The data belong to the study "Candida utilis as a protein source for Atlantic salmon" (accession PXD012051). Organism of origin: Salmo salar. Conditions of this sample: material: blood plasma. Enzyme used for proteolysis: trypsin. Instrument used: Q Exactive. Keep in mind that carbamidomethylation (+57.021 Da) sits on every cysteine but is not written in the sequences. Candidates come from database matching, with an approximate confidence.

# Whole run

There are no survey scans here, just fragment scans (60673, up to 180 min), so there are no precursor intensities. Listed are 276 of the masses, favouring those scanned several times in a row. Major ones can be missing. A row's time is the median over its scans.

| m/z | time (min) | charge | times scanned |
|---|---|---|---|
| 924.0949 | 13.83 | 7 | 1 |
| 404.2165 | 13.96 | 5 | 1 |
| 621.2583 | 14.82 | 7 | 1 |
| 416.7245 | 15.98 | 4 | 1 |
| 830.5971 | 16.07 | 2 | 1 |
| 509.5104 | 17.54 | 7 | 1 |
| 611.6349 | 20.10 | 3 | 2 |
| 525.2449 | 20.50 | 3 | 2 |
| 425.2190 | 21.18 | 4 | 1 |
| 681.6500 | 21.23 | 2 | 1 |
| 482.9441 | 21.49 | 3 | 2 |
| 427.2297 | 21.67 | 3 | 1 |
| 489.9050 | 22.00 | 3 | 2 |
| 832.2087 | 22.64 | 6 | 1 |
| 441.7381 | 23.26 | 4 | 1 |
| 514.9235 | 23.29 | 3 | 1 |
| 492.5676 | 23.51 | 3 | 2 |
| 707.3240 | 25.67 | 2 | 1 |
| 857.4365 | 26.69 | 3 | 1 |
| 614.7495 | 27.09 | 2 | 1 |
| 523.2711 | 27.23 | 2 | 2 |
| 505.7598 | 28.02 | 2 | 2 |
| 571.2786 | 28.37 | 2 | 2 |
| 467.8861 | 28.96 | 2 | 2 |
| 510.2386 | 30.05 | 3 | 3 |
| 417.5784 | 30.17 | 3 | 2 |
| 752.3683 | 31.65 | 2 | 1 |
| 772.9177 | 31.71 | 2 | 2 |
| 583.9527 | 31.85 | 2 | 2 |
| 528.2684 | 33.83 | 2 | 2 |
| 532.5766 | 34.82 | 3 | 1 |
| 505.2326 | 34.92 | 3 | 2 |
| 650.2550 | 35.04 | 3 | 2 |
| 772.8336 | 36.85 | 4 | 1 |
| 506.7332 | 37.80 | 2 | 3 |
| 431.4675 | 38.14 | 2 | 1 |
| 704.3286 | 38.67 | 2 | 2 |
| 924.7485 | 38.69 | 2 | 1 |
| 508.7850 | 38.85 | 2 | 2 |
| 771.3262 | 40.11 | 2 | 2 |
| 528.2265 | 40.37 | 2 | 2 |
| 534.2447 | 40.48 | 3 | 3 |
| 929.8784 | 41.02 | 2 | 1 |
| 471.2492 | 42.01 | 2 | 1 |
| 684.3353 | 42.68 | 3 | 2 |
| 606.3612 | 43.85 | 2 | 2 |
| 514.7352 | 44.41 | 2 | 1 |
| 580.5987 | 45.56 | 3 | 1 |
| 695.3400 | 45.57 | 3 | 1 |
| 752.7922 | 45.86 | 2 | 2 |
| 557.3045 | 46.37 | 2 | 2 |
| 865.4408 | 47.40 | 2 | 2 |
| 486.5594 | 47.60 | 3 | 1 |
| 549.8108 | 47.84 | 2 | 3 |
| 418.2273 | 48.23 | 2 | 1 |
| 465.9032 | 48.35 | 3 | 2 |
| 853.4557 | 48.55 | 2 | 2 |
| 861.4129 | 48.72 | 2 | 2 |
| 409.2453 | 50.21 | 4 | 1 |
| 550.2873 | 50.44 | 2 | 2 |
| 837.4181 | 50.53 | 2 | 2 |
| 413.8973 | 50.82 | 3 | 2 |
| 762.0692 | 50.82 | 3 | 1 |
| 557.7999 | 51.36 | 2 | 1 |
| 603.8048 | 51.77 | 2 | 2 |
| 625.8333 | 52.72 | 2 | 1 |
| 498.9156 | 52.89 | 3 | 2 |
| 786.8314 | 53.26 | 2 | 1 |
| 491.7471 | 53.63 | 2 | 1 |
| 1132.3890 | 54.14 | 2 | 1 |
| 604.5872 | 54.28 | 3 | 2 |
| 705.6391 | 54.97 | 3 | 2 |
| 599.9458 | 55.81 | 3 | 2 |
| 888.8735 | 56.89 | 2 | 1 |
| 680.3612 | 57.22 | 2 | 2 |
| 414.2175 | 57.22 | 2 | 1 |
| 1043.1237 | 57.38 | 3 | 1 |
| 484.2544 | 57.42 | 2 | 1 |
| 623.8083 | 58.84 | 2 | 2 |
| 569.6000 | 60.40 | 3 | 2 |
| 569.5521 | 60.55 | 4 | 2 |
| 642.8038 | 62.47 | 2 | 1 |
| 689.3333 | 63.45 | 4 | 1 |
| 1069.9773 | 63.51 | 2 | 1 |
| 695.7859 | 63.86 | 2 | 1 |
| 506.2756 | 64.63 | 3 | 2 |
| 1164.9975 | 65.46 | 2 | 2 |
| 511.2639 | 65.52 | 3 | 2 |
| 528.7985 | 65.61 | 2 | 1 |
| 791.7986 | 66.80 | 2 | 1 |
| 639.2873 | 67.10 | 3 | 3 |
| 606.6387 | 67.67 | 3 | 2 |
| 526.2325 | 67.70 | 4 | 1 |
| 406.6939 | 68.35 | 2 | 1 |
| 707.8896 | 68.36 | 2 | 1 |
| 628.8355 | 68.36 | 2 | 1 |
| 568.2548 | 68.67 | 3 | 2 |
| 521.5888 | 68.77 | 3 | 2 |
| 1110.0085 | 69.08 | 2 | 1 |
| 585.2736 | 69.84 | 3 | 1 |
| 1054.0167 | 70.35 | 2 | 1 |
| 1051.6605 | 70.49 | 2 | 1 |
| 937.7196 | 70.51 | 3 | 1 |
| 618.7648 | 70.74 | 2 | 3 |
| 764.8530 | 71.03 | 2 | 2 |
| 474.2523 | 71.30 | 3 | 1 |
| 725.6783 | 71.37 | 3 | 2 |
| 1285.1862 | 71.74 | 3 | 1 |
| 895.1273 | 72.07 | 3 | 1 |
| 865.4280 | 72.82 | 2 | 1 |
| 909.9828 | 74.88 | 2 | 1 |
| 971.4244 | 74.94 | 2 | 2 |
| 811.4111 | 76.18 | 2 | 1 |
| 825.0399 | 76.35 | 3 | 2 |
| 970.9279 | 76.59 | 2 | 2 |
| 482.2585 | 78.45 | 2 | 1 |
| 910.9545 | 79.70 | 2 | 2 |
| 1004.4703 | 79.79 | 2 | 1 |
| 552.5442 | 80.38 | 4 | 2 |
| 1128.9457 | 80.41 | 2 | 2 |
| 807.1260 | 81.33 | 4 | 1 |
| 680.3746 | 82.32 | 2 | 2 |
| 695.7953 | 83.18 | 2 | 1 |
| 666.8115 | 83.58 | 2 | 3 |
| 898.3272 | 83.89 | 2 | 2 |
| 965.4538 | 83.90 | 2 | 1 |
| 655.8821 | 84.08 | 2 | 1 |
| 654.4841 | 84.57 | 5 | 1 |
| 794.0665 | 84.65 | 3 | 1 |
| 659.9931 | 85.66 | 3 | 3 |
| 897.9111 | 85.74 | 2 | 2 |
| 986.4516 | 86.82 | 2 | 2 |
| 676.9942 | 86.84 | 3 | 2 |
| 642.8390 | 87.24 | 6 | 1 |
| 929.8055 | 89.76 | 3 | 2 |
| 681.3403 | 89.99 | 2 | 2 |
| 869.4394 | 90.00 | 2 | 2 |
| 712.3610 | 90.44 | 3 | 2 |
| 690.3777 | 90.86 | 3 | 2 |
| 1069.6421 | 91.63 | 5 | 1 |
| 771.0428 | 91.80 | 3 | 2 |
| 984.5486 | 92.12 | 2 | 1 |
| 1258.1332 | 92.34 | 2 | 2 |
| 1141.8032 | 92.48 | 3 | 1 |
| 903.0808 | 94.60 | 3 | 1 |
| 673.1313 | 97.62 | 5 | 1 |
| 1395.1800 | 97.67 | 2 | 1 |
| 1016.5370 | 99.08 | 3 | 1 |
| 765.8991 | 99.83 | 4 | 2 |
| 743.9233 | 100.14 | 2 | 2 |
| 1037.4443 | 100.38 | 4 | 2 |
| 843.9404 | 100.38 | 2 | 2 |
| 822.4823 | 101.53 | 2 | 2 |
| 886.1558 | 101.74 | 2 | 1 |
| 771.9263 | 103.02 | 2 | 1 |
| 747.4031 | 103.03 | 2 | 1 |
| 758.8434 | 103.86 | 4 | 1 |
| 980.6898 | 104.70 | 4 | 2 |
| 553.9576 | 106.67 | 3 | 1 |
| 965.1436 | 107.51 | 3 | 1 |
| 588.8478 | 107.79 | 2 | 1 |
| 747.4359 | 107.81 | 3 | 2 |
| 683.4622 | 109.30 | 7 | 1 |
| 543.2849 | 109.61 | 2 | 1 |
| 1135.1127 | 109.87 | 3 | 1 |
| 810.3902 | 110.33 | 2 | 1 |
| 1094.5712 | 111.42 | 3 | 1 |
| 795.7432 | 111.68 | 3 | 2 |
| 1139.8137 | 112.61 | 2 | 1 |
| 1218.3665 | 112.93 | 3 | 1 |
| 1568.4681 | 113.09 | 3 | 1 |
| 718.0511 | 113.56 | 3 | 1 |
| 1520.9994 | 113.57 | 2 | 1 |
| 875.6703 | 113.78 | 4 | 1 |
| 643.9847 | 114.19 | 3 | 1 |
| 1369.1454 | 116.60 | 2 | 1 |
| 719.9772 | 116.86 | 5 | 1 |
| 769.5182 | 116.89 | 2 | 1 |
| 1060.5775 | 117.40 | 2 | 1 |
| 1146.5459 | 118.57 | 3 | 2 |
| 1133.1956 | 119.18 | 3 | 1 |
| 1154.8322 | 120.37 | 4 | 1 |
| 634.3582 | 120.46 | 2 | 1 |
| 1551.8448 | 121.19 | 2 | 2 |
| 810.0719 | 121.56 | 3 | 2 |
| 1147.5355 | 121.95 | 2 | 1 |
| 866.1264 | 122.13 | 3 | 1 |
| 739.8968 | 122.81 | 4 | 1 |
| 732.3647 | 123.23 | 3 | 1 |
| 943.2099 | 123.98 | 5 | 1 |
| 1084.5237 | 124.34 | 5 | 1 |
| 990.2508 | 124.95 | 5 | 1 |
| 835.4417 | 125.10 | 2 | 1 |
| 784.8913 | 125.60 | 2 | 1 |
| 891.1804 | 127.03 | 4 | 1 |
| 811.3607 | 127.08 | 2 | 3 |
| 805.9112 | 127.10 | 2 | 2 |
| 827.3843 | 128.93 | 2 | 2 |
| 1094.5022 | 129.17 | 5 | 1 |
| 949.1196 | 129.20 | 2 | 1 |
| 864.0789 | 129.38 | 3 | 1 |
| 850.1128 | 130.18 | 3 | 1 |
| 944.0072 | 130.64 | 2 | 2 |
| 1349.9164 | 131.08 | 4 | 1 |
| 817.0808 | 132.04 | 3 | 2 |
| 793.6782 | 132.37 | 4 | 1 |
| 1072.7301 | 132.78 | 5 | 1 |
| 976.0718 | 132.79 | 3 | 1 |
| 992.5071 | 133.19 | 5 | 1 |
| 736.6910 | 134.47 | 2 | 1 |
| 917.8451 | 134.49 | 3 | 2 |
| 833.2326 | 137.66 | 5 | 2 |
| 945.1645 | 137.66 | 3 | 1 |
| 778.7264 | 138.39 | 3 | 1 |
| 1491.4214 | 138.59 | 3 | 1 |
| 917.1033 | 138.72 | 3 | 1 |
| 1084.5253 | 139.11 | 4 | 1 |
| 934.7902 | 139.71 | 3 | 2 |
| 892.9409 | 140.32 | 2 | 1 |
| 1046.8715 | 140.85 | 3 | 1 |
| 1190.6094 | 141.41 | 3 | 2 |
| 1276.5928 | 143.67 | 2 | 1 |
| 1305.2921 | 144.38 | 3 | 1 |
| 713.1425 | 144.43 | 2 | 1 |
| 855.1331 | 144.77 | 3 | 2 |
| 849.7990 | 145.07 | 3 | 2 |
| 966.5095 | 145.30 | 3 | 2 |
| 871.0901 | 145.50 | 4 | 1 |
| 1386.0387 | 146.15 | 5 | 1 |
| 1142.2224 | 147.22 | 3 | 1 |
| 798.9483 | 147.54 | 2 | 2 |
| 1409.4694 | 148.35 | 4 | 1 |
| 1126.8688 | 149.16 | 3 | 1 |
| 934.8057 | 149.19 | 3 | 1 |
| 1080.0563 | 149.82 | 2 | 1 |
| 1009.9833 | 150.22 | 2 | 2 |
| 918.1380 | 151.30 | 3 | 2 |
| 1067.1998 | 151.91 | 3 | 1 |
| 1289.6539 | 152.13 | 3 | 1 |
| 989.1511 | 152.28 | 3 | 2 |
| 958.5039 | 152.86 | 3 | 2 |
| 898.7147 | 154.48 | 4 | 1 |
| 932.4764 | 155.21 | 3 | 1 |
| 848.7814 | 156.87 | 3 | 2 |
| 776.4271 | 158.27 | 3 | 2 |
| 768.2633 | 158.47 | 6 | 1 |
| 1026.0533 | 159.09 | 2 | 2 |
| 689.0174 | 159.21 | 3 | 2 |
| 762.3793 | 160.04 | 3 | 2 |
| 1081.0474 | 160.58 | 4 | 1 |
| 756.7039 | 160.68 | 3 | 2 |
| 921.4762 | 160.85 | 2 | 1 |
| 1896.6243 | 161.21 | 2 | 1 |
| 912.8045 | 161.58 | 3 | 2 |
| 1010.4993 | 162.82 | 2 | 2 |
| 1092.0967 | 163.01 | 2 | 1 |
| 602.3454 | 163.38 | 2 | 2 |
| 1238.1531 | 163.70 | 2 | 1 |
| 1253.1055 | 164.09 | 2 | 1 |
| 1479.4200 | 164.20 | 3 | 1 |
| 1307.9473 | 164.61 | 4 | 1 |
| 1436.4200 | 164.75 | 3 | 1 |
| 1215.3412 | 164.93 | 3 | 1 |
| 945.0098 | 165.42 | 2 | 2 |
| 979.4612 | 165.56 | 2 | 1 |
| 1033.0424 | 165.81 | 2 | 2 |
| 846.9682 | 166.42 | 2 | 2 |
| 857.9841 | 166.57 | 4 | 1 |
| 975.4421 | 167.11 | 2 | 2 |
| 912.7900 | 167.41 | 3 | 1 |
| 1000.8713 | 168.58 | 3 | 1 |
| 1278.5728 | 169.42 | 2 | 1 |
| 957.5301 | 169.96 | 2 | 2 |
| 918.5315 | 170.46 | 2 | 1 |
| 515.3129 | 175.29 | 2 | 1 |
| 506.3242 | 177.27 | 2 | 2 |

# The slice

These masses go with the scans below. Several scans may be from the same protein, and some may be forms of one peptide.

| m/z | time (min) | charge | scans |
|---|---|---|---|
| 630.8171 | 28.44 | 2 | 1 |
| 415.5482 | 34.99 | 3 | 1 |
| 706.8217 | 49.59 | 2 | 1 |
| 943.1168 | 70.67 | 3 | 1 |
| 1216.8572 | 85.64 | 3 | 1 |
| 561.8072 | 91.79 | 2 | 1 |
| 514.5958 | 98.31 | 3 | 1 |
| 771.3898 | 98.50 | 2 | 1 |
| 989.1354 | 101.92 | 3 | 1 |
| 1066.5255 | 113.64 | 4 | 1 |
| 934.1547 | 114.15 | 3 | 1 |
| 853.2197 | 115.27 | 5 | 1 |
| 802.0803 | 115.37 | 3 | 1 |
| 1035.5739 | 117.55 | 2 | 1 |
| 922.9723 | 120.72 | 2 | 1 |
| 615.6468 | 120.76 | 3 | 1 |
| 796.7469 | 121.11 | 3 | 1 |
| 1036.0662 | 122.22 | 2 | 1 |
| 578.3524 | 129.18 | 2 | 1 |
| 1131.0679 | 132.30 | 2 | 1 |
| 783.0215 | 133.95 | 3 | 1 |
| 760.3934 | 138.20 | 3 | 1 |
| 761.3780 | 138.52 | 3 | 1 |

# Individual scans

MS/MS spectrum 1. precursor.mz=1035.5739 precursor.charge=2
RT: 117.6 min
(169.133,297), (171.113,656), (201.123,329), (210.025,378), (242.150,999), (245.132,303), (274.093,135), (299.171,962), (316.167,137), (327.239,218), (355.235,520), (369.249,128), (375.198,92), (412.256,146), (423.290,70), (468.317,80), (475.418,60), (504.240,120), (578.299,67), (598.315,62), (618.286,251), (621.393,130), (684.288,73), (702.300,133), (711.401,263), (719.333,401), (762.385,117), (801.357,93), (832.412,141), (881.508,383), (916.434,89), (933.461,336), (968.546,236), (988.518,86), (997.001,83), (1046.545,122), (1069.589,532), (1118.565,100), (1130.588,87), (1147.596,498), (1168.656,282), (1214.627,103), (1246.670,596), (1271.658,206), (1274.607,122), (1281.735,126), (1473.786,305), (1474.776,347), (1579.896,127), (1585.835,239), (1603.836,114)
Likeliest peptide: AVALLEGGIVTLTLTNEGNGK, near certain, 99%
Annotation: 171.113 -> b2+ | 201.123 -> int(VT) | 242.150 -> b3+ | 327.239 -> a4+ | 355.235 -> b4+ | 375.198 -> y4+ | 468.317 -> b5+ | 504.240 -> y5+ | 618.286 -> y6+ | 702.300 -> y7-NH3+ | 711.401 -> b8+ | 719.333 -> y7+ | 832.412 -> y8+ | 916.434 -> y9-NH3+ | 933.461 -> y9+ | 1046.545 -> y10+ | 1147.596 -> y11+ | 1246.670 -> y12+ | 1473.786 -> y15+

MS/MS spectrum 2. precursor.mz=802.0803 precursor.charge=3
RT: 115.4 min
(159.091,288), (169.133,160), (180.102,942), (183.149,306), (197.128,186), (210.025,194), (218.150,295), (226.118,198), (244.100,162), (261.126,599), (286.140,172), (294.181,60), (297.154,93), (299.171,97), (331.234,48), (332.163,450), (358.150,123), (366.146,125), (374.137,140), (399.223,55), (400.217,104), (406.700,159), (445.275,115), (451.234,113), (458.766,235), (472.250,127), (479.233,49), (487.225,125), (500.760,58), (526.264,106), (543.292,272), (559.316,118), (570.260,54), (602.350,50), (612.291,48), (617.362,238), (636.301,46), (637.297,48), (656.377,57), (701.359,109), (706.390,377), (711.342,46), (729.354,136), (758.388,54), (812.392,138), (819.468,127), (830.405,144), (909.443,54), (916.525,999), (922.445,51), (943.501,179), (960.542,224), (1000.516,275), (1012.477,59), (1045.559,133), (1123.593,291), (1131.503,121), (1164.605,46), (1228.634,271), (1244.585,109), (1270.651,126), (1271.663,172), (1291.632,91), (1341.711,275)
Likeliest peptide: KNPEM(ox)ITIGIDMEPIFNAINK, near certain, 99%
Annotation: 226.118 -> b2-NH3+ | 286.140 -> int(GID) | 299.171 -> int(NAI) | 374.137 -> int(PEM(ox)) | 399.223 -> int(IGID) | 406.700 -> b7-H2O++ | 445.275 -> y4+ | 451.234 -> b4-H2O+ | 458.766 -> y8++ | 472.250 -> b8++ | 487.225 -> int(PEM(ox)I) | 500.760 -> b9++ | 543.292 -> int(PIFNA) | 559.316 -> y5+ | 656.377 -> int(PIFNAI) | 706.390 -> y6+ | 711.342 -> b6-H2O+ | 729.354 -> b6+ | 812.392 -> b7-H2O+ | 819.468 -> y7+ | 830.405 -> b7+ | 916.525 -> y8+ | 943.501 -> b8+ | 1000.516 -> b9+ | 1045.559 -> y9+ | 1228.634 -> b11+ | 1291.632 -> y11+
Probably co-isolated: LM(ox)AFYETISQAIKA/2 at m/z 801.42, with 218.150 -> y2+ | 261.126 -> b2+ | 331.234 -> y3+ | 332.163 -> b3+ | 479.233 -> b4+ | 617.362 -> y6+ | 960.542 -> y9+ | 1123.593 -> y10+ | 1341.711 -> y12+

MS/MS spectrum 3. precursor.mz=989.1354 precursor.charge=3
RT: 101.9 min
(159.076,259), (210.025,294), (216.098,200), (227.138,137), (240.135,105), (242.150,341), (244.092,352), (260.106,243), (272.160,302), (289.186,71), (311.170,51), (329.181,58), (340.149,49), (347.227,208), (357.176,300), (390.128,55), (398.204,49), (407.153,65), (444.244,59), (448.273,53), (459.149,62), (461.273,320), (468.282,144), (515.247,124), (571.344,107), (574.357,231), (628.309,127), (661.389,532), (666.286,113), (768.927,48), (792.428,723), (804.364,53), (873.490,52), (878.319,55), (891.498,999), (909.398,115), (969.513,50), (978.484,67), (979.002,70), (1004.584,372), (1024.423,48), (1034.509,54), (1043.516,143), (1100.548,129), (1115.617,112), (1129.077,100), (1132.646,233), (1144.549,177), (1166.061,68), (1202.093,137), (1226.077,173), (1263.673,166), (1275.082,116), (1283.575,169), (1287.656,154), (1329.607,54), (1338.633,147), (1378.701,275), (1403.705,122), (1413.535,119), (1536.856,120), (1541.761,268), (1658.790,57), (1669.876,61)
Likeliest peptide: SAIQDYSDEGTQ(deam)KYDMQIVMSLNTVK, very likely, 95%
Annotation: 159.076 -> b2+ | 216.098 -> int(NT) | 242.150 -> int(IQ) | 244.092 -> int(QD) | 260.106 -> int(MQ) | 272.160 -> b3+ | 311.170 -> int(LNT-H2O) | 329.181 -> int(LNT) | 347.227 -> y3+ | 357.176 -> int(IQD) | 407.153 -> int(QDY) | 444.244 -> y4-NH3+ | 461.273 -> y4+ | 515.247 -> b5+ | 574.357 -> y5+ | 661.389 -> y6+ | 792.428 -> y7+ | 873.490 -> y8-H2O+ | 891.498 -> y8+ | 979.002 -> y17++ | 1004.584 -> y9+ | 1034.509 -> y18-H2O++ | 1043.516 -> y18++ | 1115.617 -> y10-NH3+ | 1132.646 -> y10+ | 1144.549 -> y20++ | 1226.077 -> y21++ | 1263.673 -> y11+ | 1275.082 -> y22-NH3++ | 1283.575 -> y22++ | 1338.633 -> y23-H2O++ | 1378.701 -> y12+ | 1541.761 -> y13+ | 1669.876 -> y14+

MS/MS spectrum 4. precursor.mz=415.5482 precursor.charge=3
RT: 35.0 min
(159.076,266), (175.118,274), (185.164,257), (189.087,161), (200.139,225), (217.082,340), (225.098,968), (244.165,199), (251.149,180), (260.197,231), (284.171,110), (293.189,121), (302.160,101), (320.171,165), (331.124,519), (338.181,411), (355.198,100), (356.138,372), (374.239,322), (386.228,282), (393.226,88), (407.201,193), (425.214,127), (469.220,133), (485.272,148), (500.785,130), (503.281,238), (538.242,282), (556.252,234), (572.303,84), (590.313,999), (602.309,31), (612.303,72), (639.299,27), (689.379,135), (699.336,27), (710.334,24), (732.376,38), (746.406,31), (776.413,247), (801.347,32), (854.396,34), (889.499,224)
Likeliest peptide: MSHLSVSENIK, near certain, 99%
Annotation: 260.197 -> y2+ | 320.171 -> int(SHL-H2O) | 331.124 -> int(SEN) | 338.181 -> int(SHL) | 356.138 -> b3+ | 374.239 -> y3+ | 425.214 -> int(SHLS) | 469.220 -> b4+ | 485.272 -> y4-H2O+ | 503.281 -> y4+ | 538.242 -> b5-H2O+ | 556.252 -> b5+ | 572.303 -> y5-H2O+ | 590.313 -> y5+ | 689.379 -> y6+ | 776.413 -> y7+ | 889.499 -> y8+

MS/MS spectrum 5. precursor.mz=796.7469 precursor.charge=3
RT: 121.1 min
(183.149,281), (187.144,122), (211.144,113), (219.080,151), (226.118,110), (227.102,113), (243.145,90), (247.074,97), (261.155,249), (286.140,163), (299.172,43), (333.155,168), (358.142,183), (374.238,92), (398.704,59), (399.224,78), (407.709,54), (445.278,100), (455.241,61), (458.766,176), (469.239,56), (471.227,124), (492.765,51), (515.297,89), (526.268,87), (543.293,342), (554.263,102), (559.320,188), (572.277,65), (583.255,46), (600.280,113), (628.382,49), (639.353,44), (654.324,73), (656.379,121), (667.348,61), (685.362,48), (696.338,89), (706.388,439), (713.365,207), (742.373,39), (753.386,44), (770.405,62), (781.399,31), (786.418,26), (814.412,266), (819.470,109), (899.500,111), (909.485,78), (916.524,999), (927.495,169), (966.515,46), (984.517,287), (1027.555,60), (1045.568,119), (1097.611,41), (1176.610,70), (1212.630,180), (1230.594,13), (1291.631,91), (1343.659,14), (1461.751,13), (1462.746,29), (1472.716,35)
Against scan 2, this peptide measures about 16.00 Da lighter. The peaks in common include scan 2's y4+, y5+, y6+, y7+, y8+, y8++, y9+ and y11+. Moved by the same mass, divided by the ion's charge: that scan's b6+ to 713.365, b7+ to 814.412, b8+ to 927.495, b9+ to 984.517, b9++ to 492.765.
Likeliest peptide: KNPEMITIGIDMEPIFNAINK, near certain, 99%
Annotation: 183.149 -> int(PI-CO) | 211.144 -> int(PI) | 219.080 -> int(DM-CO) | 226.118 -> b2-NH3+ | 227.102 -> int(PE) | 243.145 -> b2+ | 247.074 -> int(DM) | 261.155 -> y2+ | 286.140 -> int(GID) | 299.172 -> int(NAI) | 333.155 -> int(FNA) | 358.142 -> int(PEM) | 374.238 -> y3+ | 398.704 -> b7-H2O++ | 399.224 -> int(IGID) | 407.709 -> b7++ | 445.278 -> y4+ | 455.241 -> b8-H2O++ | 458.766 -> y8++ | 469.239 -> b4+ | 471.227 -> int(PEMI) | 492.765 -> b9++ | 543.293 -> int(PIFNA) | 559.320 -> y5+ | 572.277 -> int(PEMIT) | 583.255 -> b5-NH3+ | 600.280 -> b5+ | 656.379 -> int(PIFNAI) | 685.362 -> int(PEMITI) | 696.338 -> b6-NH3+ | 706.388 -> y6+ | 713.365 -> b6+ | 786.418 -> a7+ | 814.412 -> b7+ | 819.470 -> y7+ | 899.500 -> y8-NH3+ | 909.485 -> b8-H2O+ | 916.524 -> y8+ | 927.495 -> b8+ | 966.515 -> b9-H2O+ | 984.517 -> b9+ | 1027.555 -> y9-H2O+ | 1045.568 -> y9+ | 1097.611 -> b10+ | 1176.610 -> y10+ | 1212.630 -> b11+ | 1291.631 -> y11+ | 1343.659 -> b12+ | 1461.751 -> y13+ | 1472.716 -> b13+

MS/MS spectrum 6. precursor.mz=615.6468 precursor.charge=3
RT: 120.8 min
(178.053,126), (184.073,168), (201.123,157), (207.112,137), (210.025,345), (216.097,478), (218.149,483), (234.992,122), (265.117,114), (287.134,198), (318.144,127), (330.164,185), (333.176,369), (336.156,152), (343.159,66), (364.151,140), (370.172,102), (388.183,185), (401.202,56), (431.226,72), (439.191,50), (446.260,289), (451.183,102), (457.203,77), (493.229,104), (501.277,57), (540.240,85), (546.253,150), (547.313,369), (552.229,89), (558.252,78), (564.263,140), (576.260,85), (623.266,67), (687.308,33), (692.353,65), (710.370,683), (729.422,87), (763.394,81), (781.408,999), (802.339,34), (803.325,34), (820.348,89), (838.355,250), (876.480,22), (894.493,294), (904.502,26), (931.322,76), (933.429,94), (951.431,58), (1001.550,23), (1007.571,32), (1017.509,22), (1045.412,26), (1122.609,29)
Likeliest peptide: SQATSTFDLLAYTLDAK, near certain, 99%
Annotation: 201.123 -> y2-NH3+ | 216.097 -> b2+ | 218.149 -> y2+ | 265.117 -> int(YT) | 287.134 -> b3+ | 318.144 -> int(STF-H2O) | 330.164 -> int(TLD) | 333.176 -> y3+ | 336.156 -> int(STF) | 364.151 -> int(TFD) | 370.172 -> b4-H2O+ | 388.183 -> b4+ | 401.202 -> int(TLDA) | 446.260 -> y4+ | 451.183 -> int(STFD) | 457.203 -> b5-H2O+ | 493.229 -> int(YTLD) | 547.313 -> y5+ | 558.252 -> b6-H2O+ | 576.260 -> b6+ | 710.370 -> y6+ | 763.394 -> y7-H2O+ | 781.408 -> y7+ | 820.348 -> b8-H2O+ | 838.355 -> b8+ | 876.480 -> y8-H2O+ | 894.493 -> y8+ | 933.429 -> b9-H2O+ | 951.431 -> b9+ | 1007.571 -> y9+ | 1122.609 -> y10+

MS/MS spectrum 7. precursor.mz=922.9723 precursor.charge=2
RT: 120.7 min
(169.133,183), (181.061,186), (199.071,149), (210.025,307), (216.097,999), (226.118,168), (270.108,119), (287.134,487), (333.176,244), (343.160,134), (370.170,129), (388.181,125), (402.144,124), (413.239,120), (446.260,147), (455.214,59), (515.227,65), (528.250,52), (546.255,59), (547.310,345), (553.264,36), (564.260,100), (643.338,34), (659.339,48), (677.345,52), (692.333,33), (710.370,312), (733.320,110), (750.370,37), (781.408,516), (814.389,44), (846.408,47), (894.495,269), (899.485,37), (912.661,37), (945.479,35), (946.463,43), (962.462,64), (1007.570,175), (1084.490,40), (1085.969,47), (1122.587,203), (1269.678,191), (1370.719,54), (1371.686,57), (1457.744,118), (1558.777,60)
The same neutral mass as scan 6, at another charge and at about the same time. The peaks in common include scan 6's y3+, y4+, y5+, y6+, y7+, y8+, y9+ and y10+.
Likeliest peptide: SQATSTFDLLAYTLDAK, very likely, 90%
Annotation: 199.071 -> b2-NH3+ | 216.097 -> b2+ | 270.108 -> b3-NH3+ | 287.134 -> b3+ | 333.176 -> y3+ | 370.170 -> b4-H2O+ | 388.181 -> b4+ | 413.239 -> int(DLLA) | 446.260 -> y4+ | 547.310 -> y5+ | 677.345 -> y12-NH3++ | 710.370 -> y6+ | 781.408 -> y7+ | 894.495 -> y8+ | 1007.570 -> y9+ | 1122.587 -> y10+ | 1269.678 -> y11+ | 1370.719 -> y12+ | 1457.744 -> y13+ | 1558.777 -> y14+

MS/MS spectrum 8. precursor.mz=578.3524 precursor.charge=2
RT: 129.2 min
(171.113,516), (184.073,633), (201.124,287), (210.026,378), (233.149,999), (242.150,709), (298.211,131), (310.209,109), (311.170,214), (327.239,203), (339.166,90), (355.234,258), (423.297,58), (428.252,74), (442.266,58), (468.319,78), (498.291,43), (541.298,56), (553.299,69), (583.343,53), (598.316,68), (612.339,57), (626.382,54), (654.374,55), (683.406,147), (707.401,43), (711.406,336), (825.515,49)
Compared with scan 1, the neutral mass is about 914.44 Da lighter. Shared peaks include that scan's b2+, b3+, b4+, b5+ and b8+. Shifted by that mass: scan 1's y11+ to 233.149 (y2+ here).
Likeliest peptide: AVALLEGGIVTL, near certain, 99%
Annotation: 171.113 -> b2+ | 201.124 -> int(VT) | 233.149 -> y2+ | 242.150 -> b3+ | 298.211 -> int(ALL) | 327.239 -> a4+ | 355.234 -> b4+ | 468.319 -> b5+ | 683.406 -> a8+ | 711.406 -> b8+

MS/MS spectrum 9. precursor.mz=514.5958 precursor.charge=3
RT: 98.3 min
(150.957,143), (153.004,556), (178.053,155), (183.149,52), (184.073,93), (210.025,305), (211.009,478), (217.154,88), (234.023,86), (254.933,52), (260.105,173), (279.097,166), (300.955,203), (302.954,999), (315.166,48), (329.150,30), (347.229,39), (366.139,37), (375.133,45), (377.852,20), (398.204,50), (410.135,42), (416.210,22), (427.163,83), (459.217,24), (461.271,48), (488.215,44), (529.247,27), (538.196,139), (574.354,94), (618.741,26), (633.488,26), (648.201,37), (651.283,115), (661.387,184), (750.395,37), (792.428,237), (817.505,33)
Relative to scan 3, this peptide measures about 1423.62 Da lighter. The peaks in common include scan 3's y3+, y4+, y5+, y6+ and y7+.
Likeliest peptide: YDMQIVMSLNTVK, near certain, 99%
Annotation: 279.097 -> b2+ | 315.166 -> int(SLN) | 347.229 -> y3+ | 375.133 -> int(DMQ) | 410.135 -> b3+ | 416.210 -> int(SLNT) | 461.271 -> y4+ | 488.215 -> int(DMQI) | 538.196 -> b4+ | 574.354 -> y5+ | 651.283 -> b5+ | 661.387 -> y6+ | 792.428 -> y7+

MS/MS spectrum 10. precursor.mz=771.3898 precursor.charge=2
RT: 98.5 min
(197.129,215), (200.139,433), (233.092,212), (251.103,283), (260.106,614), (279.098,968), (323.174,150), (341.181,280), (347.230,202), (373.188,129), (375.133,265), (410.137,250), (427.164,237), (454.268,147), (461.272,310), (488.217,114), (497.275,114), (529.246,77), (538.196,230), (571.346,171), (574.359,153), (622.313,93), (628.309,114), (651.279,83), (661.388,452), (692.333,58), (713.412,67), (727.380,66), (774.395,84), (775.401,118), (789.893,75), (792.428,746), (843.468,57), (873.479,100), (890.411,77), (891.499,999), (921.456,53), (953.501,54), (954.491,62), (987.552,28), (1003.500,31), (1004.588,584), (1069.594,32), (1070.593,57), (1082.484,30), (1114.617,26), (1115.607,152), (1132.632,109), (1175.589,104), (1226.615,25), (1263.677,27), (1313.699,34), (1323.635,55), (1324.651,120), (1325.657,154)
The same neutral mass as scan 9, at another charge and at about the same time. Shared peaks include that scan's b3+, b4+, b5+, y3+, y4+, y5+, y6+ and y7+.
Likeliest peptide: YDMQIVMSLNTVK, near certain, 99%
Annotation: 251.103 -> a2+ | 260.106 -> int(MQ) | 279.098 -> b2+ | 347.230 -> y3+ | 373.188 -> int(MQI) | 375.133 -> int(DMQ) | 410.137 -> b3+ | 461.272 -> y4+ | 488.217 -> int(DMQI) | 538.196 -> b4+ | 574.359 -> y5+ | 651.279 -> b5+ | 661.388 -> y6+ | 775.401 -> y7-NH3+ | 792.428 -> y7+ | 873.479 -> y8-H2O+ | 891.499 -> y8+ | 987.552 -> y9-NH3+ | 1004.588 -> y9+ | 1114.617 -> y10-H2O+ | 1115.607 -> y10-NH3+ | 1132.632 -> y10+ | 1263.677 -> y11+

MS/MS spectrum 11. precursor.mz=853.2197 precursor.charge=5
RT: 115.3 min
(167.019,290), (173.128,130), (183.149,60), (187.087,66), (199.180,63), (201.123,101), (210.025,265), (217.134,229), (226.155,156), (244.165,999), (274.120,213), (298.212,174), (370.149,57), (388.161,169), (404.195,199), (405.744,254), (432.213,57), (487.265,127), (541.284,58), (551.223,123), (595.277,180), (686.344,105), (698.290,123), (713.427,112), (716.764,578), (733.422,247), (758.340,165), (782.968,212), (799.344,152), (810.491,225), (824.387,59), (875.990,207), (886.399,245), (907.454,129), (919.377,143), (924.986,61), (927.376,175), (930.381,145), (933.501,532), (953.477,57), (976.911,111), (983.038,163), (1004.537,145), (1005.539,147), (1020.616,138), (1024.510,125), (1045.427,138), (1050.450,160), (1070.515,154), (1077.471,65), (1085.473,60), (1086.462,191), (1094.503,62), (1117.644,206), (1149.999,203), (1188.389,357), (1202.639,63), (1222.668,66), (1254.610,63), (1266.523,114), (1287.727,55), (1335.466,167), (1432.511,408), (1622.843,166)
Likeliest peptide: YSHYFTMDNGEQEIHVFAQVN(deam)GEVNLDALREPISIPK, toss-up, 45%; or YSHYFTMDN(deam)GEQEIHVFAQVNGEVNLDALREPISIPK, long shot, 35%
The site of the modification is ambiguous.
Annotation for the first candidate: 226.155 -> y2-H2O+ | 244.165 -> y2+ | 370.149 -> b3-H2O+ | 388.161 -> b3+ | 551.223 -> b4+ | 698.290 -> b5+ | 733.422 -> y13++ | 799.344 -> b6+ | 875.990 -> y16++ | 924.986 -> y17-NH3++ | 930.381 -> b7+ | 933.501 -> y17++ | 983.038 -> y18++ | 1085.473 -> b18++

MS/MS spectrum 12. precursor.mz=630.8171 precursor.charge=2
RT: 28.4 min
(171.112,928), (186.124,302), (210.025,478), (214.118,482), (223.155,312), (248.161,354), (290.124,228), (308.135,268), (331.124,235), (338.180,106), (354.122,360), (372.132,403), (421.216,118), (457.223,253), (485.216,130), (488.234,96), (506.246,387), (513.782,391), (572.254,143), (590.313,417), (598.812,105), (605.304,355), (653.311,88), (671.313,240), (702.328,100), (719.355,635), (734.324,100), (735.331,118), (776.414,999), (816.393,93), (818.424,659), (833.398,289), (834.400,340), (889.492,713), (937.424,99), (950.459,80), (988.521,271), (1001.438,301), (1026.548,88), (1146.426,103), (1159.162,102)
Relative to scan 4, this peptide measures about 16.00 Da heavier. The peaks in common include that scan's y5+, y7+ and y8+. Moved by the same mass: that scan's b3+ to 372.132, b4+ to 485.216, b5+ to 572.254.
Likeliest peptide: M(ox)SHLSVSENIK, near certain, 99%
Annotation: 308.135 -> b3-CH4SO+ | 331.124 -> int(SEN) | 338.180 -> int(SHL) | 354.122 -> b3-H2O+ | 372.132 -> b3+ | 421.216 -> b4-CH4SO+ | 457.223 -> a4+ | 485.216 -> b4+ | 513.782 -> y9++ | 572.254 -> b5+ | 590.313 -> y5+ | 598.812 -> prec-CH4SO++ | 653.311 -> b6-H2O+ | 671.313 -> b6+ | 776.414 -> y7+ | 889.492 -> y8+ | 1001.438 -> b9+ | 1026.548 -> y9+

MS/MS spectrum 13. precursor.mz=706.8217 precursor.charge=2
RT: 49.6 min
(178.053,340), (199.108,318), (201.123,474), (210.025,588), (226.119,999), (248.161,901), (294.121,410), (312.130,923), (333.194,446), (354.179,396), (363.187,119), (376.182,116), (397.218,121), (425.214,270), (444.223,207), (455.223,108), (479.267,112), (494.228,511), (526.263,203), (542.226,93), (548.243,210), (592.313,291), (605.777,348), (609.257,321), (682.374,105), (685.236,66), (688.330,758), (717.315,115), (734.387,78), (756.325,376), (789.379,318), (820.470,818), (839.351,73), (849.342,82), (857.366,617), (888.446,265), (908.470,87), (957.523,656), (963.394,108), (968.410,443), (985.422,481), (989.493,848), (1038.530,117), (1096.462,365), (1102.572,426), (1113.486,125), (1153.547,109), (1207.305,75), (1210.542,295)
Likeliest peptide: TTPQQTFDMDTK, near certain, 99%
Annotation: 248.161 -> y2+ | 354.179 -> int(PQQ) | 363.187 -> y3+ | 455.223 -> int(TPQQ) | 494.228 -> y4+ | 548.243 -> y9-H2O++ | 605.777 -> y10++ | 609.257 -> y5+ | 756.325 -> y6+ | 839.351 -> y7-H2O+ | 857.366 -> y7+ | 968.410 -> y8-NH3+ | 985.422 -> y8+ | 1096.462 -> y9-NH3+ | 1113.486 -> y9+ | 1210.542 -> y10+

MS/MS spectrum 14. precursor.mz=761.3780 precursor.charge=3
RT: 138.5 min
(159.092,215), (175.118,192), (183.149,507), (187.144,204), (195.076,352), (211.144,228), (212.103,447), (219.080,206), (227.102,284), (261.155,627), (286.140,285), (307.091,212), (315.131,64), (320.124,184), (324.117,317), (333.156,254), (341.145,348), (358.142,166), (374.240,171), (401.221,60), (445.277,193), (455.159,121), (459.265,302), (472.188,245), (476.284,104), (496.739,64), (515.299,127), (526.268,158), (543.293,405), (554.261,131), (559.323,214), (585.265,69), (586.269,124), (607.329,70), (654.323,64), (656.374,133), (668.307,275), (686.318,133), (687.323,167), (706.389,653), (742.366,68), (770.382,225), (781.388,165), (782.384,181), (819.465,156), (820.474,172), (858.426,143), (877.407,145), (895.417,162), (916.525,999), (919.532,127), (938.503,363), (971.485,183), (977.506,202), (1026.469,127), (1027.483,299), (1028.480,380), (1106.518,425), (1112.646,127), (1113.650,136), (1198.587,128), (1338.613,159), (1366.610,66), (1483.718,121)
Compared with scan 5, this peptide measures about 106.11 Da lighter. Recurring here: that scan's y2+, y3+, y4+, y5+, y6+, y7+ and y8+. Shifted by that mass: scan 5's b13+ to 1366.610 (b12+ here).
Likeliest peptide: NPEMITIGIDMEPIFNAINK and a sodium ion in place of a proton (+21.982 Da), position not fixed by the fragments, very likely, 90%
Annotation: 183.149 -> int(PI-CO) | 195.076 -> b2-NH3+ | 211.144 -> int(PI) | 212.103 -> b2+ | 227.102 -> int(PE) | 261.155 -> y2+ | 286.140 -> int(GID) | 324.117 -> b3-NH3+ | 333.156 -> int(FNA) | 341.145 -> b3+ | 358.142 -> int(PEM) | 374.240 -> y3+ | 445.277 -> y4+ | 455.159 -> b4-NH3+ | 459.265 -> int(MITI) | 472.188 -> b4+ | 543.293 -> int(PIFNA) | 559.323 -> y5+ | 585.265 -> b5+ | 656.374 -> int(PIFNAI) | 668.307 -> b6-H2O+ | 686.318 -> b6+ | 706.389 -> y6+ | 742.366 -> y13++ | 781.388 -> b7-H2O+ | 782.384 -> b7-NH3+ | 819.465 -> y7+ | 916.525 -> y8+ | 971.485 -> y17++ | 1198.587 -> y10+ | 1366.610 -> b12+ | 1483.718 -> y13+

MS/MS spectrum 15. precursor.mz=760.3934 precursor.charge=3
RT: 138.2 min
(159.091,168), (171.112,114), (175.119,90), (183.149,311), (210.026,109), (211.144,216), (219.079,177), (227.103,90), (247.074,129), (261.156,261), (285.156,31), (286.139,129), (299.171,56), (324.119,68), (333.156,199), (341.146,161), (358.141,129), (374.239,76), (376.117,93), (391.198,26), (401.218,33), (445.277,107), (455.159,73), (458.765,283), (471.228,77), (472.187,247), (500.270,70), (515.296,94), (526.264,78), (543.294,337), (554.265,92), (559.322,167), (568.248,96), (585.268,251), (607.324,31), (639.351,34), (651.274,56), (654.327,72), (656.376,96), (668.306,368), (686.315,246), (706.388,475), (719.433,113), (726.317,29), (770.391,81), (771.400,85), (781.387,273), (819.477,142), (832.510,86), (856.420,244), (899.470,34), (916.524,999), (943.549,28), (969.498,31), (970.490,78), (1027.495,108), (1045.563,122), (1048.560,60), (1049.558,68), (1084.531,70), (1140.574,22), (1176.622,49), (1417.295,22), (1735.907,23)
Likeliest peptide: NPEMITIGIDM(ox)EPIFNAINK picked at isotope +3, very likely, 90%
Annotation: 171.112 -> int(IG) | 183.149 -> int(PI-CO) | 211.144 -> int(PI) | 227.103 -> int(PE) | 261.156 -> y2+ | 286.139 -> int(GID) | 299.171 -> int(NAI) | 324.119 -> b3-NH3+ | 333.156 -> int(FNA) | 341.146 -> b3+ | 358.141 -> int(PEM) | 374.239 -> y3+ | 445.277 -> y4+ | 455.159 -> b4-NH3+ | 458.765 -> y8++ | 471.228 -> int(PEMI) | 472.187 -> b4+ | 543.294 -> int(PIFNA) | 559.322 -> y5+ | 568.248 -> b5-NH3+ | 585.268 -> b5+ | 654.327 -> y11++ | 656.376 -> int(PIFNAI) | 668.306 -> b6-H2O+ | 686.315 -> b6+ | 706.388 -> y6+ | 781.387 -> b7-H2O+ | 819.477 -> y7+ | 856.420 -> b8+ | 916.524 -> y8+ | 969.498 -> b9+ | 1045.563 -> y9+ | 1084.531 -> b10+

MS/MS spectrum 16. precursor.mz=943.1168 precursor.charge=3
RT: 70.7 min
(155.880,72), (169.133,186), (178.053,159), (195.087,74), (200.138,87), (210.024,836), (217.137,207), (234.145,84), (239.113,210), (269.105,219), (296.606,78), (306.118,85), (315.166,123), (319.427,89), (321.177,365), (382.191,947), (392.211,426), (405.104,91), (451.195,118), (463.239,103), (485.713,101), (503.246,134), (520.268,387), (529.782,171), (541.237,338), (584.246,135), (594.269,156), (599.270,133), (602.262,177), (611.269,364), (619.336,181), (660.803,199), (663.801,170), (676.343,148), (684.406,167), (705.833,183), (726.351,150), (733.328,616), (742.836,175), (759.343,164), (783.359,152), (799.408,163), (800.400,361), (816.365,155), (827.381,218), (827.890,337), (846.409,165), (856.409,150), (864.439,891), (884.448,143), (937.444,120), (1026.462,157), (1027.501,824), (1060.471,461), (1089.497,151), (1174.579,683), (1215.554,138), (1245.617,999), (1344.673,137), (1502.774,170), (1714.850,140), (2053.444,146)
Likeliest peptide: IMHTEFSVDHQGTVAFYGTSVQASSK, near certain, 99%
Annotation: 217.137 -> a2+ | 234.145 -> y2+ | 239.113 -> int(HT) | 269.105 -> int(MH) | 315.166 -> int(SVQ) | 321.177 -> y3+ | 382.191 -> b3+ | 392.211 -> y4+ | 503.246 -> y5-NH3+ | 520.268 -> y5+ | 594.269 -> b5-H2O+ | 599.270 -> b10++ | 619.336 -> y6+ | 733.328 -> b13-H2O++ | 759.343 -> b6+ | 783.359 -> b14-NH3++ | 827.381 -> b15++ | 827.890 -> b15++ M+1 | 864.439 -> y9+ | 884.448 -> y17++ | 937.444 -> prec-NH3+++ | 1027.501 -> y10+ | 1060.471 -> b9+ | 1174.579 -> y11+ | 1245.617 -> y12+ | 1344.673 -> y13+ | 1502.774 -> y15+

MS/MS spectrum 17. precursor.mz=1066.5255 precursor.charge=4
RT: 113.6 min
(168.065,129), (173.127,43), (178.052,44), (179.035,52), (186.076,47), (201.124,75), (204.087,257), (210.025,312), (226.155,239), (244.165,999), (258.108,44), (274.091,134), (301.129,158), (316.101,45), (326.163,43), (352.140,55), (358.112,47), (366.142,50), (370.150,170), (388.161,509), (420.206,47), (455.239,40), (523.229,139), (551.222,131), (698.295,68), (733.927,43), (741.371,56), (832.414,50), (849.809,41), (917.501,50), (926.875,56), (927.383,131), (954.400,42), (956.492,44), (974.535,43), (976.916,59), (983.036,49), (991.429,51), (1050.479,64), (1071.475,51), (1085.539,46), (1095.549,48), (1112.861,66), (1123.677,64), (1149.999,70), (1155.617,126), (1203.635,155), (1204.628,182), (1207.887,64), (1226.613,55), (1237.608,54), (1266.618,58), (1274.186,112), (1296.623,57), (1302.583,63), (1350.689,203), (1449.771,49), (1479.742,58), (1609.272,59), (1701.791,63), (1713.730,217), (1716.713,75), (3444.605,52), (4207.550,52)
Likeliest peptide: YSHYFTMDN(deam)GEQEIHVFAQVNGEVNLDALREPISIPK picked at isotope +1, toss-up, 40%; or YSHYFTMDNGEQEIHVFAQVNGEVNLDALREPISIPK picked at isotope +2, long shot, 35%; or YSHYFTMDNGEQEIHVFAQVN(deam)GEVNLDALREPISIPK picked at isotope +1, long shot, 5%
The 1 Da shift has two readings: isotope or deamidation.
Annotation for the first candidate: 226.155 -> y2-H2O+ | 244.165 -> y2+ | 370.150 -> b3-H2O+ | 388.161 -> b3+ | 455.239 -> int(HVFA) | 523.229 -> a4+ | 551.222 -> b4+ | 698.295 -> b5+ | 927.383 -> b15++ | 976.916 -> b16++ | 1123.677 -> y10+ | 1149.999 -> b19++ | 1155.617 -> y21++ | 1302.583 -> b34+++ | 1449.771 -> y26-H2O++ | 1716.713 -> b14+

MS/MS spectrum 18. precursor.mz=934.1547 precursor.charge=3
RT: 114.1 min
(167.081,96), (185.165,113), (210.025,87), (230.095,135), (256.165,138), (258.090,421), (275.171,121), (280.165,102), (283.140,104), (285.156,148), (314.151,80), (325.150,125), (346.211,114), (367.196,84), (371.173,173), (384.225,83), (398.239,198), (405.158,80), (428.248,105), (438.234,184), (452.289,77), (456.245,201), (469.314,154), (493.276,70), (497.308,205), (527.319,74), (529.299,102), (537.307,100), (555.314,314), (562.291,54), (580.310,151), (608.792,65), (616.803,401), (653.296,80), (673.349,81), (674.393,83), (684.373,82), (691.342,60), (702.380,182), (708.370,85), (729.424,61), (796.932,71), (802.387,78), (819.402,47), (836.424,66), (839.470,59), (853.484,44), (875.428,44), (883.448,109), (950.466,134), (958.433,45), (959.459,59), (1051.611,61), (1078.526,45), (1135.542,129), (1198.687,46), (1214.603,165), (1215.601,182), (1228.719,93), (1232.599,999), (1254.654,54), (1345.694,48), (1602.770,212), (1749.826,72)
Likeliest peptide: KNPEMITIGIDM(ox)EPIFNAINKHTR picked at isotope +2, long shot, 30%; or KNPEM(ox)ITIGIDMEPIFNAINKHTR picked at isotope +2, long shot, 25%
The site of the modification is ambiguous.
Annotation for the first candidate: 839.470 -> y7+

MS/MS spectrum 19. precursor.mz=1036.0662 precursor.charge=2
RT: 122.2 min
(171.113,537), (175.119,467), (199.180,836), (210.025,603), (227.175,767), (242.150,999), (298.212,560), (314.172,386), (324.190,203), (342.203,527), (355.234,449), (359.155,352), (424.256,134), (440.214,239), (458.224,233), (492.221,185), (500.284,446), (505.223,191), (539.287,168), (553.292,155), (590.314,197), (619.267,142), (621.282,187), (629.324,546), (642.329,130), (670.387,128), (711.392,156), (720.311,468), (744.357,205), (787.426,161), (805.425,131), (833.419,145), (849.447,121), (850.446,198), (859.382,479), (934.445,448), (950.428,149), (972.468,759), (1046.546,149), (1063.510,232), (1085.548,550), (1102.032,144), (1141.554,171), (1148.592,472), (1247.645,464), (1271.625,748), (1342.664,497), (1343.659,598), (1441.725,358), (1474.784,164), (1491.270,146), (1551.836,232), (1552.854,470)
Compared with scan 1, this peptide measures about 0.98 Da heavier. The peaks in common include scan 1's b2+, b3+ and b4+. Moved by the same mass: that scan's y5+ to 505.223, y6+ to 619.267, y7+ to 720.311, y9+ to 934.445, y12+ to 1247.645.
Likeliest peptide: AVALLEGGIVTLTLTNEGN(deam)GK, likely, 80%
Annotation: 171.113 -> b2+ | 242.150 -> b3+ | 298.212 -> int(ALL) | 355.234 -> b4+ | 359.155 -> y4-NH3+ | 458.224 -> int(LTNE) | 505.223 -> y5+ | 619.267 -> y6+ | 720.311 -> y7+ | 850.446 -> y17-NH3++ | 934.445 -> y9+ | 1247.645 -> y12+ | 1474.784 -> y15+

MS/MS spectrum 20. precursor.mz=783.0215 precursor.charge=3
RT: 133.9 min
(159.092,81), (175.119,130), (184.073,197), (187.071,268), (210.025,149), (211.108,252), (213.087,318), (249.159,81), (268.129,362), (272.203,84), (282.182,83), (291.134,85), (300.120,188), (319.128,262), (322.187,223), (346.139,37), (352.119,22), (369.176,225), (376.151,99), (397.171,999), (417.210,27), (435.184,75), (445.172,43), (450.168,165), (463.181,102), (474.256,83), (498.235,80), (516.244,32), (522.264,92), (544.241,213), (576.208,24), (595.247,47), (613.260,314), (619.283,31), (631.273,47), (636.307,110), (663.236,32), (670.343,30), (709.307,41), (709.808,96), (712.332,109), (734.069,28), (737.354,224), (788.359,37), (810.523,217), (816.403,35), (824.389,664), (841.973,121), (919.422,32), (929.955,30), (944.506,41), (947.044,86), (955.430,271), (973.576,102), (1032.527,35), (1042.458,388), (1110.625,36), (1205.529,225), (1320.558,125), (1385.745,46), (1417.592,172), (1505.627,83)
Likeliest peptide: LN(-nh3)GEFSVISPDYSMSTNAEFR, likely, 75%
Annotation: 175.119 -> y1+ | 187.071 -> int(GE) | 211.108 -> b2+ | 213.087 -> int(PD) | 268.129 -> b3+ | 300.120 -> int(SPD) | 322.187 -> y2+ | 369.176 -> a4+ | 376.151 -> int(PDY) | 397.171 -> b4+ | 463.181 -> int(SPDY) | 516.244 -> a5+ | 522.264 -> y4+ | 544.241 -> b5+ | 613.260 -> b6-H2O+ | 619.283 -> y5-NH3+ | 631.273 -> b6+ | 636.307 -> y5+ | 709.307 -> y12++ | 712.332 -> b7-H2O+ | 737.354 -> y6+ | 824.389 -> y7+ | 955.430 -> y8+ | 1042.458 -> y9+ | 1205.529 -> y10+ | 1320.558 -> y11+ | 1417.592 -> y12+

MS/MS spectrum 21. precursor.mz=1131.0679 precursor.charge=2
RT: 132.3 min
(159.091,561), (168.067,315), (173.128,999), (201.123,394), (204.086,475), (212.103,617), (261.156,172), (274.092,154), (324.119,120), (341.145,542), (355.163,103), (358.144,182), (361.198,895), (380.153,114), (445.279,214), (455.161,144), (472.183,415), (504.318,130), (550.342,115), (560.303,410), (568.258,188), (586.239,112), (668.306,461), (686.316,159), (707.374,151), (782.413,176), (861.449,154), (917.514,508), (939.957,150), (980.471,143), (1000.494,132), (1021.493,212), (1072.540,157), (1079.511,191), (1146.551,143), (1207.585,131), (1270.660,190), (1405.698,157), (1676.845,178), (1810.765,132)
Compared with scan 14, this peptide measures about 20.99 Da lighter. Recurring here: that scan's b2+, b3+, b4+, b6+, y2+ and y4+.
Likeliest peptide: NPEMITIGIDMEPIFN(deam)AINK, near certain, 99%
Annotation: 212.103 -> b2+ | 261.156 -> y2+ | 324.119 -> b3-NH3+ | 341.145 -> b3+ | 358.144 -> int(PEM) | 445.279 -> y4+ | 455.161 -> b4-NH3+ | 472.183 -> b4+ | 560.303 -> y5+ | 668.306 -> b6-H2O+ | 686.316 -> b6+ | 707.374 -> y6+ | 917.514 -> y8+ | 1405.698 -> y12+ | 1676.845 -> y15+

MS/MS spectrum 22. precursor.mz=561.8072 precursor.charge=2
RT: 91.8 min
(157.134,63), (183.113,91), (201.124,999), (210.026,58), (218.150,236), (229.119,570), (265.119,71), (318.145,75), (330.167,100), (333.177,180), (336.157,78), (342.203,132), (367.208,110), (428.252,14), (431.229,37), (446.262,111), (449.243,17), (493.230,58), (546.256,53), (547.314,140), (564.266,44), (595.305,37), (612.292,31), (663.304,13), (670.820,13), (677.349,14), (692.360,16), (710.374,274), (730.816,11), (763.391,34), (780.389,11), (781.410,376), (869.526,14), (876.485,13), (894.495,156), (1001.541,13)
Against scan 6, the neutral mass is about 722.32 Da lighter. Shared peaks include scan 6's y2+, y3+, y4+, y5+, y6+, y7+ and y8+. Shifted by that mass: scan 6's b9+ to 229.119 (b2+ here).
Likeliest peptide: DLLAYTLDAK, near certain, 99%
Annotation: 201.124 -> a2+ | 218.150 -> y2+ | 229.119 -> b2+ | 265.119 -> int(YT) | 318.145 -> int(AYT-H2O) | 330.167 -> int(TLD) | 333.177 -> y3+ | 336.157 -> int(AYT) | 342.203 -> b3+ | 428.252 -> y4-H2O+ | 446.262 -> y4+ | 449.243 -> int(LAYT) | 493.230 -> int(YTLD) | 547.314 -> y5+ | 677.349 -> b6+ | 692.360 -> y6-H2O+ | 710.374 -> y6+ | 781.410 -> y7+ | 876.485 -> y8-H2O+ | 894.495 -> y8+

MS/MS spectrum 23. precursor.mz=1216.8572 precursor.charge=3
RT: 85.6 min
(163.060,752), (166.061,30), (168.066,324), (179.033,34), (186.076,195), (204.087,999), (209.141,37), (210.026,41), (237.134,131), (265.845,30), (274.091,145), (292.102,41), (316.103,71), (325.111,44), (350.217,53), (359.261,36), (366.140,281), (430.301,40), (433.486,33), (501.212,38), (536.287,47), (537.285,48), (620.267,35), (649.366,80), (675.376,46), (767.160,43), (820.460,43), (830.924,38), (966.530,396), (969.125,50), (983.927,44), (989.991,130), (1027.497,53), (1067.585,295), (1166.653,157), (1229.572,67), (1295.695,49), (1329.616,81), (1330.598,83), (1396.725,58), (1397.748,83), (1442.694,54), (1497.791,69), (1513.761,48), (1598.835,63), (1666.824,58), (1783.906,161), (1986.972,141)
Likeliest peptide: NATTTEVTPEFYAVLK with an N-glycan of about 1865 Da, composition not settled, very likely, 90%
Annotation: 168.066 -> HexNAc-2H2O | 186.076 -> HexNAc-H2O | 204.087 -> HexNAc | 359.261 -> y3+ | 366.140 -> HexHexNAc | 430.301 -> y4+ | 966.530 -> y8+ | 1067.585 -> y9+ | 1166.653 -> y10+ | 1295.695 -> y11+ | 1396.725 -> y12+ | 1497.791 -> y13+ | 1598.835 -> y14+ | 1783.906 -> Y0+ | 1986.972 -> Y1+

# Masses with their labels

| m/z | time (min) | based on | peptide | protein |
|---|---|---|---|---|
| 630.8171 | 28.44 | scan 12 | M(ox)SHLSVSENIK | Apolipoprotein B-100 (A0A1S3M854) |
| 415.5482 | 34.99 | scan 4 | MSHLSVSENIK | Apolipoprotein B-100 (A0A1S3M854) |
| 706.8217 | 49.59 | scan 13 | TTPQQTFDMDTK | Apolipoprotein B-100 (A0A1S3M854) |
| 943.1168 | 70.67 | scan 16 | IMHTEFSVDHQGTVAFYGTSVQASSK | Apolipoprotein B-100 (A0A1S3M854) |
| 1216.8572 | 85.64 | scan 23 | NATTTEVTPEFYAVLK, glycosylated (about 1865 Da of glycan, composition uncertain) | Apolipoprotein B-100 (A0A1S3M854) |
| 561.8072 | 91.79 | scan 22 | DLLAYTLDAK | Apolipoprotein B-100 (A0A1S3M854) |
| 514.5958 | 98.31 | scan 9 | YDMQIVMSLNTVK | Apolipoprotein B-100 (A0A1S3M854) |
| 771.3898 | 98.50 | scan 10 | YDMQIVMSLNTVK | Apolipoprotein B-100 (A0A1S3M854) |
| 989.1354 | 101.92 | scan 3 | SAIQDYSDEGTQ(deam)KYDMQIVMSLNTVK | Apolipoprotein B-100 (A0A1S3M854) |
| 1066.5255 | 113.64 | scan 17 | YSHYFTMDN(deam)GEQEIHVFAQVNGEVNLDALREPISIPK picked at isotope +1 (uncertain) | Apolipoprotein B-100 (A0A1S3M854) |
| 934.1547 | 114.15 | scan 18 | KNPEMITIGIDM(ox)EPIFNAINKHTR picked at isotope +2 (only a guess) | Apolipoprotein B-100 (A0A1S3M854), if the peptide is right |
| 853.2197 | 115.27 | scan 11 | YSHYFTMDNGEQEIHVFAQVN(deam)GEVNLDALREPISIPK (only a guess) | Apolipoprotein B-100 (A0A1S3M854), if the peptide is right |
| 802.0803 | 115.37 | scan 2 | KNPEM(ox)ITIGIDMEPIFNAINK | Apolipoprotein B-100 (A0A1S3M854) |
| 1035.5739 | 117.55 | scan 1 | AVALLEGGIVTLTLTNEGNGK | Apolipoprotein B-100 (A0A1S3M854) |
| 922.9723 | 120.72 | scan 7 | SQATSTFDLLAYTLDAK | Apolipoprotein B-100 (A0A1S3M854) |
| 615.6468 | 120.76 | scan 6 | SQATSTFDLLAYTLDAK | Apolipoprotein B-100 (A0A1S3M854) |
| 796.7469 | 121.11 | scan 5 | KNPEMITIGIDMEPIFNAINK | Apolipoprotein B-100 (A0A1S3M854) |
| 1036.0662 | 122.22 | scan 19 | AVALLEGGIVTLTLTNEGN(deam)GK (uncertain) | Apolipoprotein B-100 (A0A1S3M854), if the peptide is right |
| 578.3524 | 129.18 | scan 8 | AVALLEGGIVTL | Apolipoprotein B-100 (A0A1S3M854) |
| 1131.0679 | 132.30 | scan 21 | NPEMITIGIDMEPIFN(deam)AINK | Apolipoprotein B-100 (A0A1S3M854) |
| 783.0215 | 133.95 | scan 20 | LN(-nh3)GEFSVISPDYSMSTNAEFR (uncertain) | Apolipoprotein B-100 (A0A1S3M854), if the peptide is right |
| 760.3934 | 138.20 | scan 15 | NPEMITIGIDM(ox)EPIFNAINK picked at isotope +3 | Apolipoprotein B-100 (A0A1S3M854) |
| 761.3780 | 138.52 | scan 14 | NPEMITIGIDMEPIFNAINK + a sodium ion in place of a proton (+21.982 Da) (site open) | Apolipoprotein B-100 (A0A1S3M854) |

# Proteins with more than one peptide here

- Scans 1, 2, 3, 4, 5, 6, 7, 8, 9, 10, 12, 13, 14, 15, 16, 17, 21, 22 and 23: 13 peptides of Apolipoprotein B-100 (LOC106571178, A0A1S3M854). These scans cover residues 2281-2313, 2321-2357, 2412-2458, 2600-2636, 2660-2671 and 2676-2696 of its 3313 residues. Scans 11, 18, 19 and 20 may belong here too.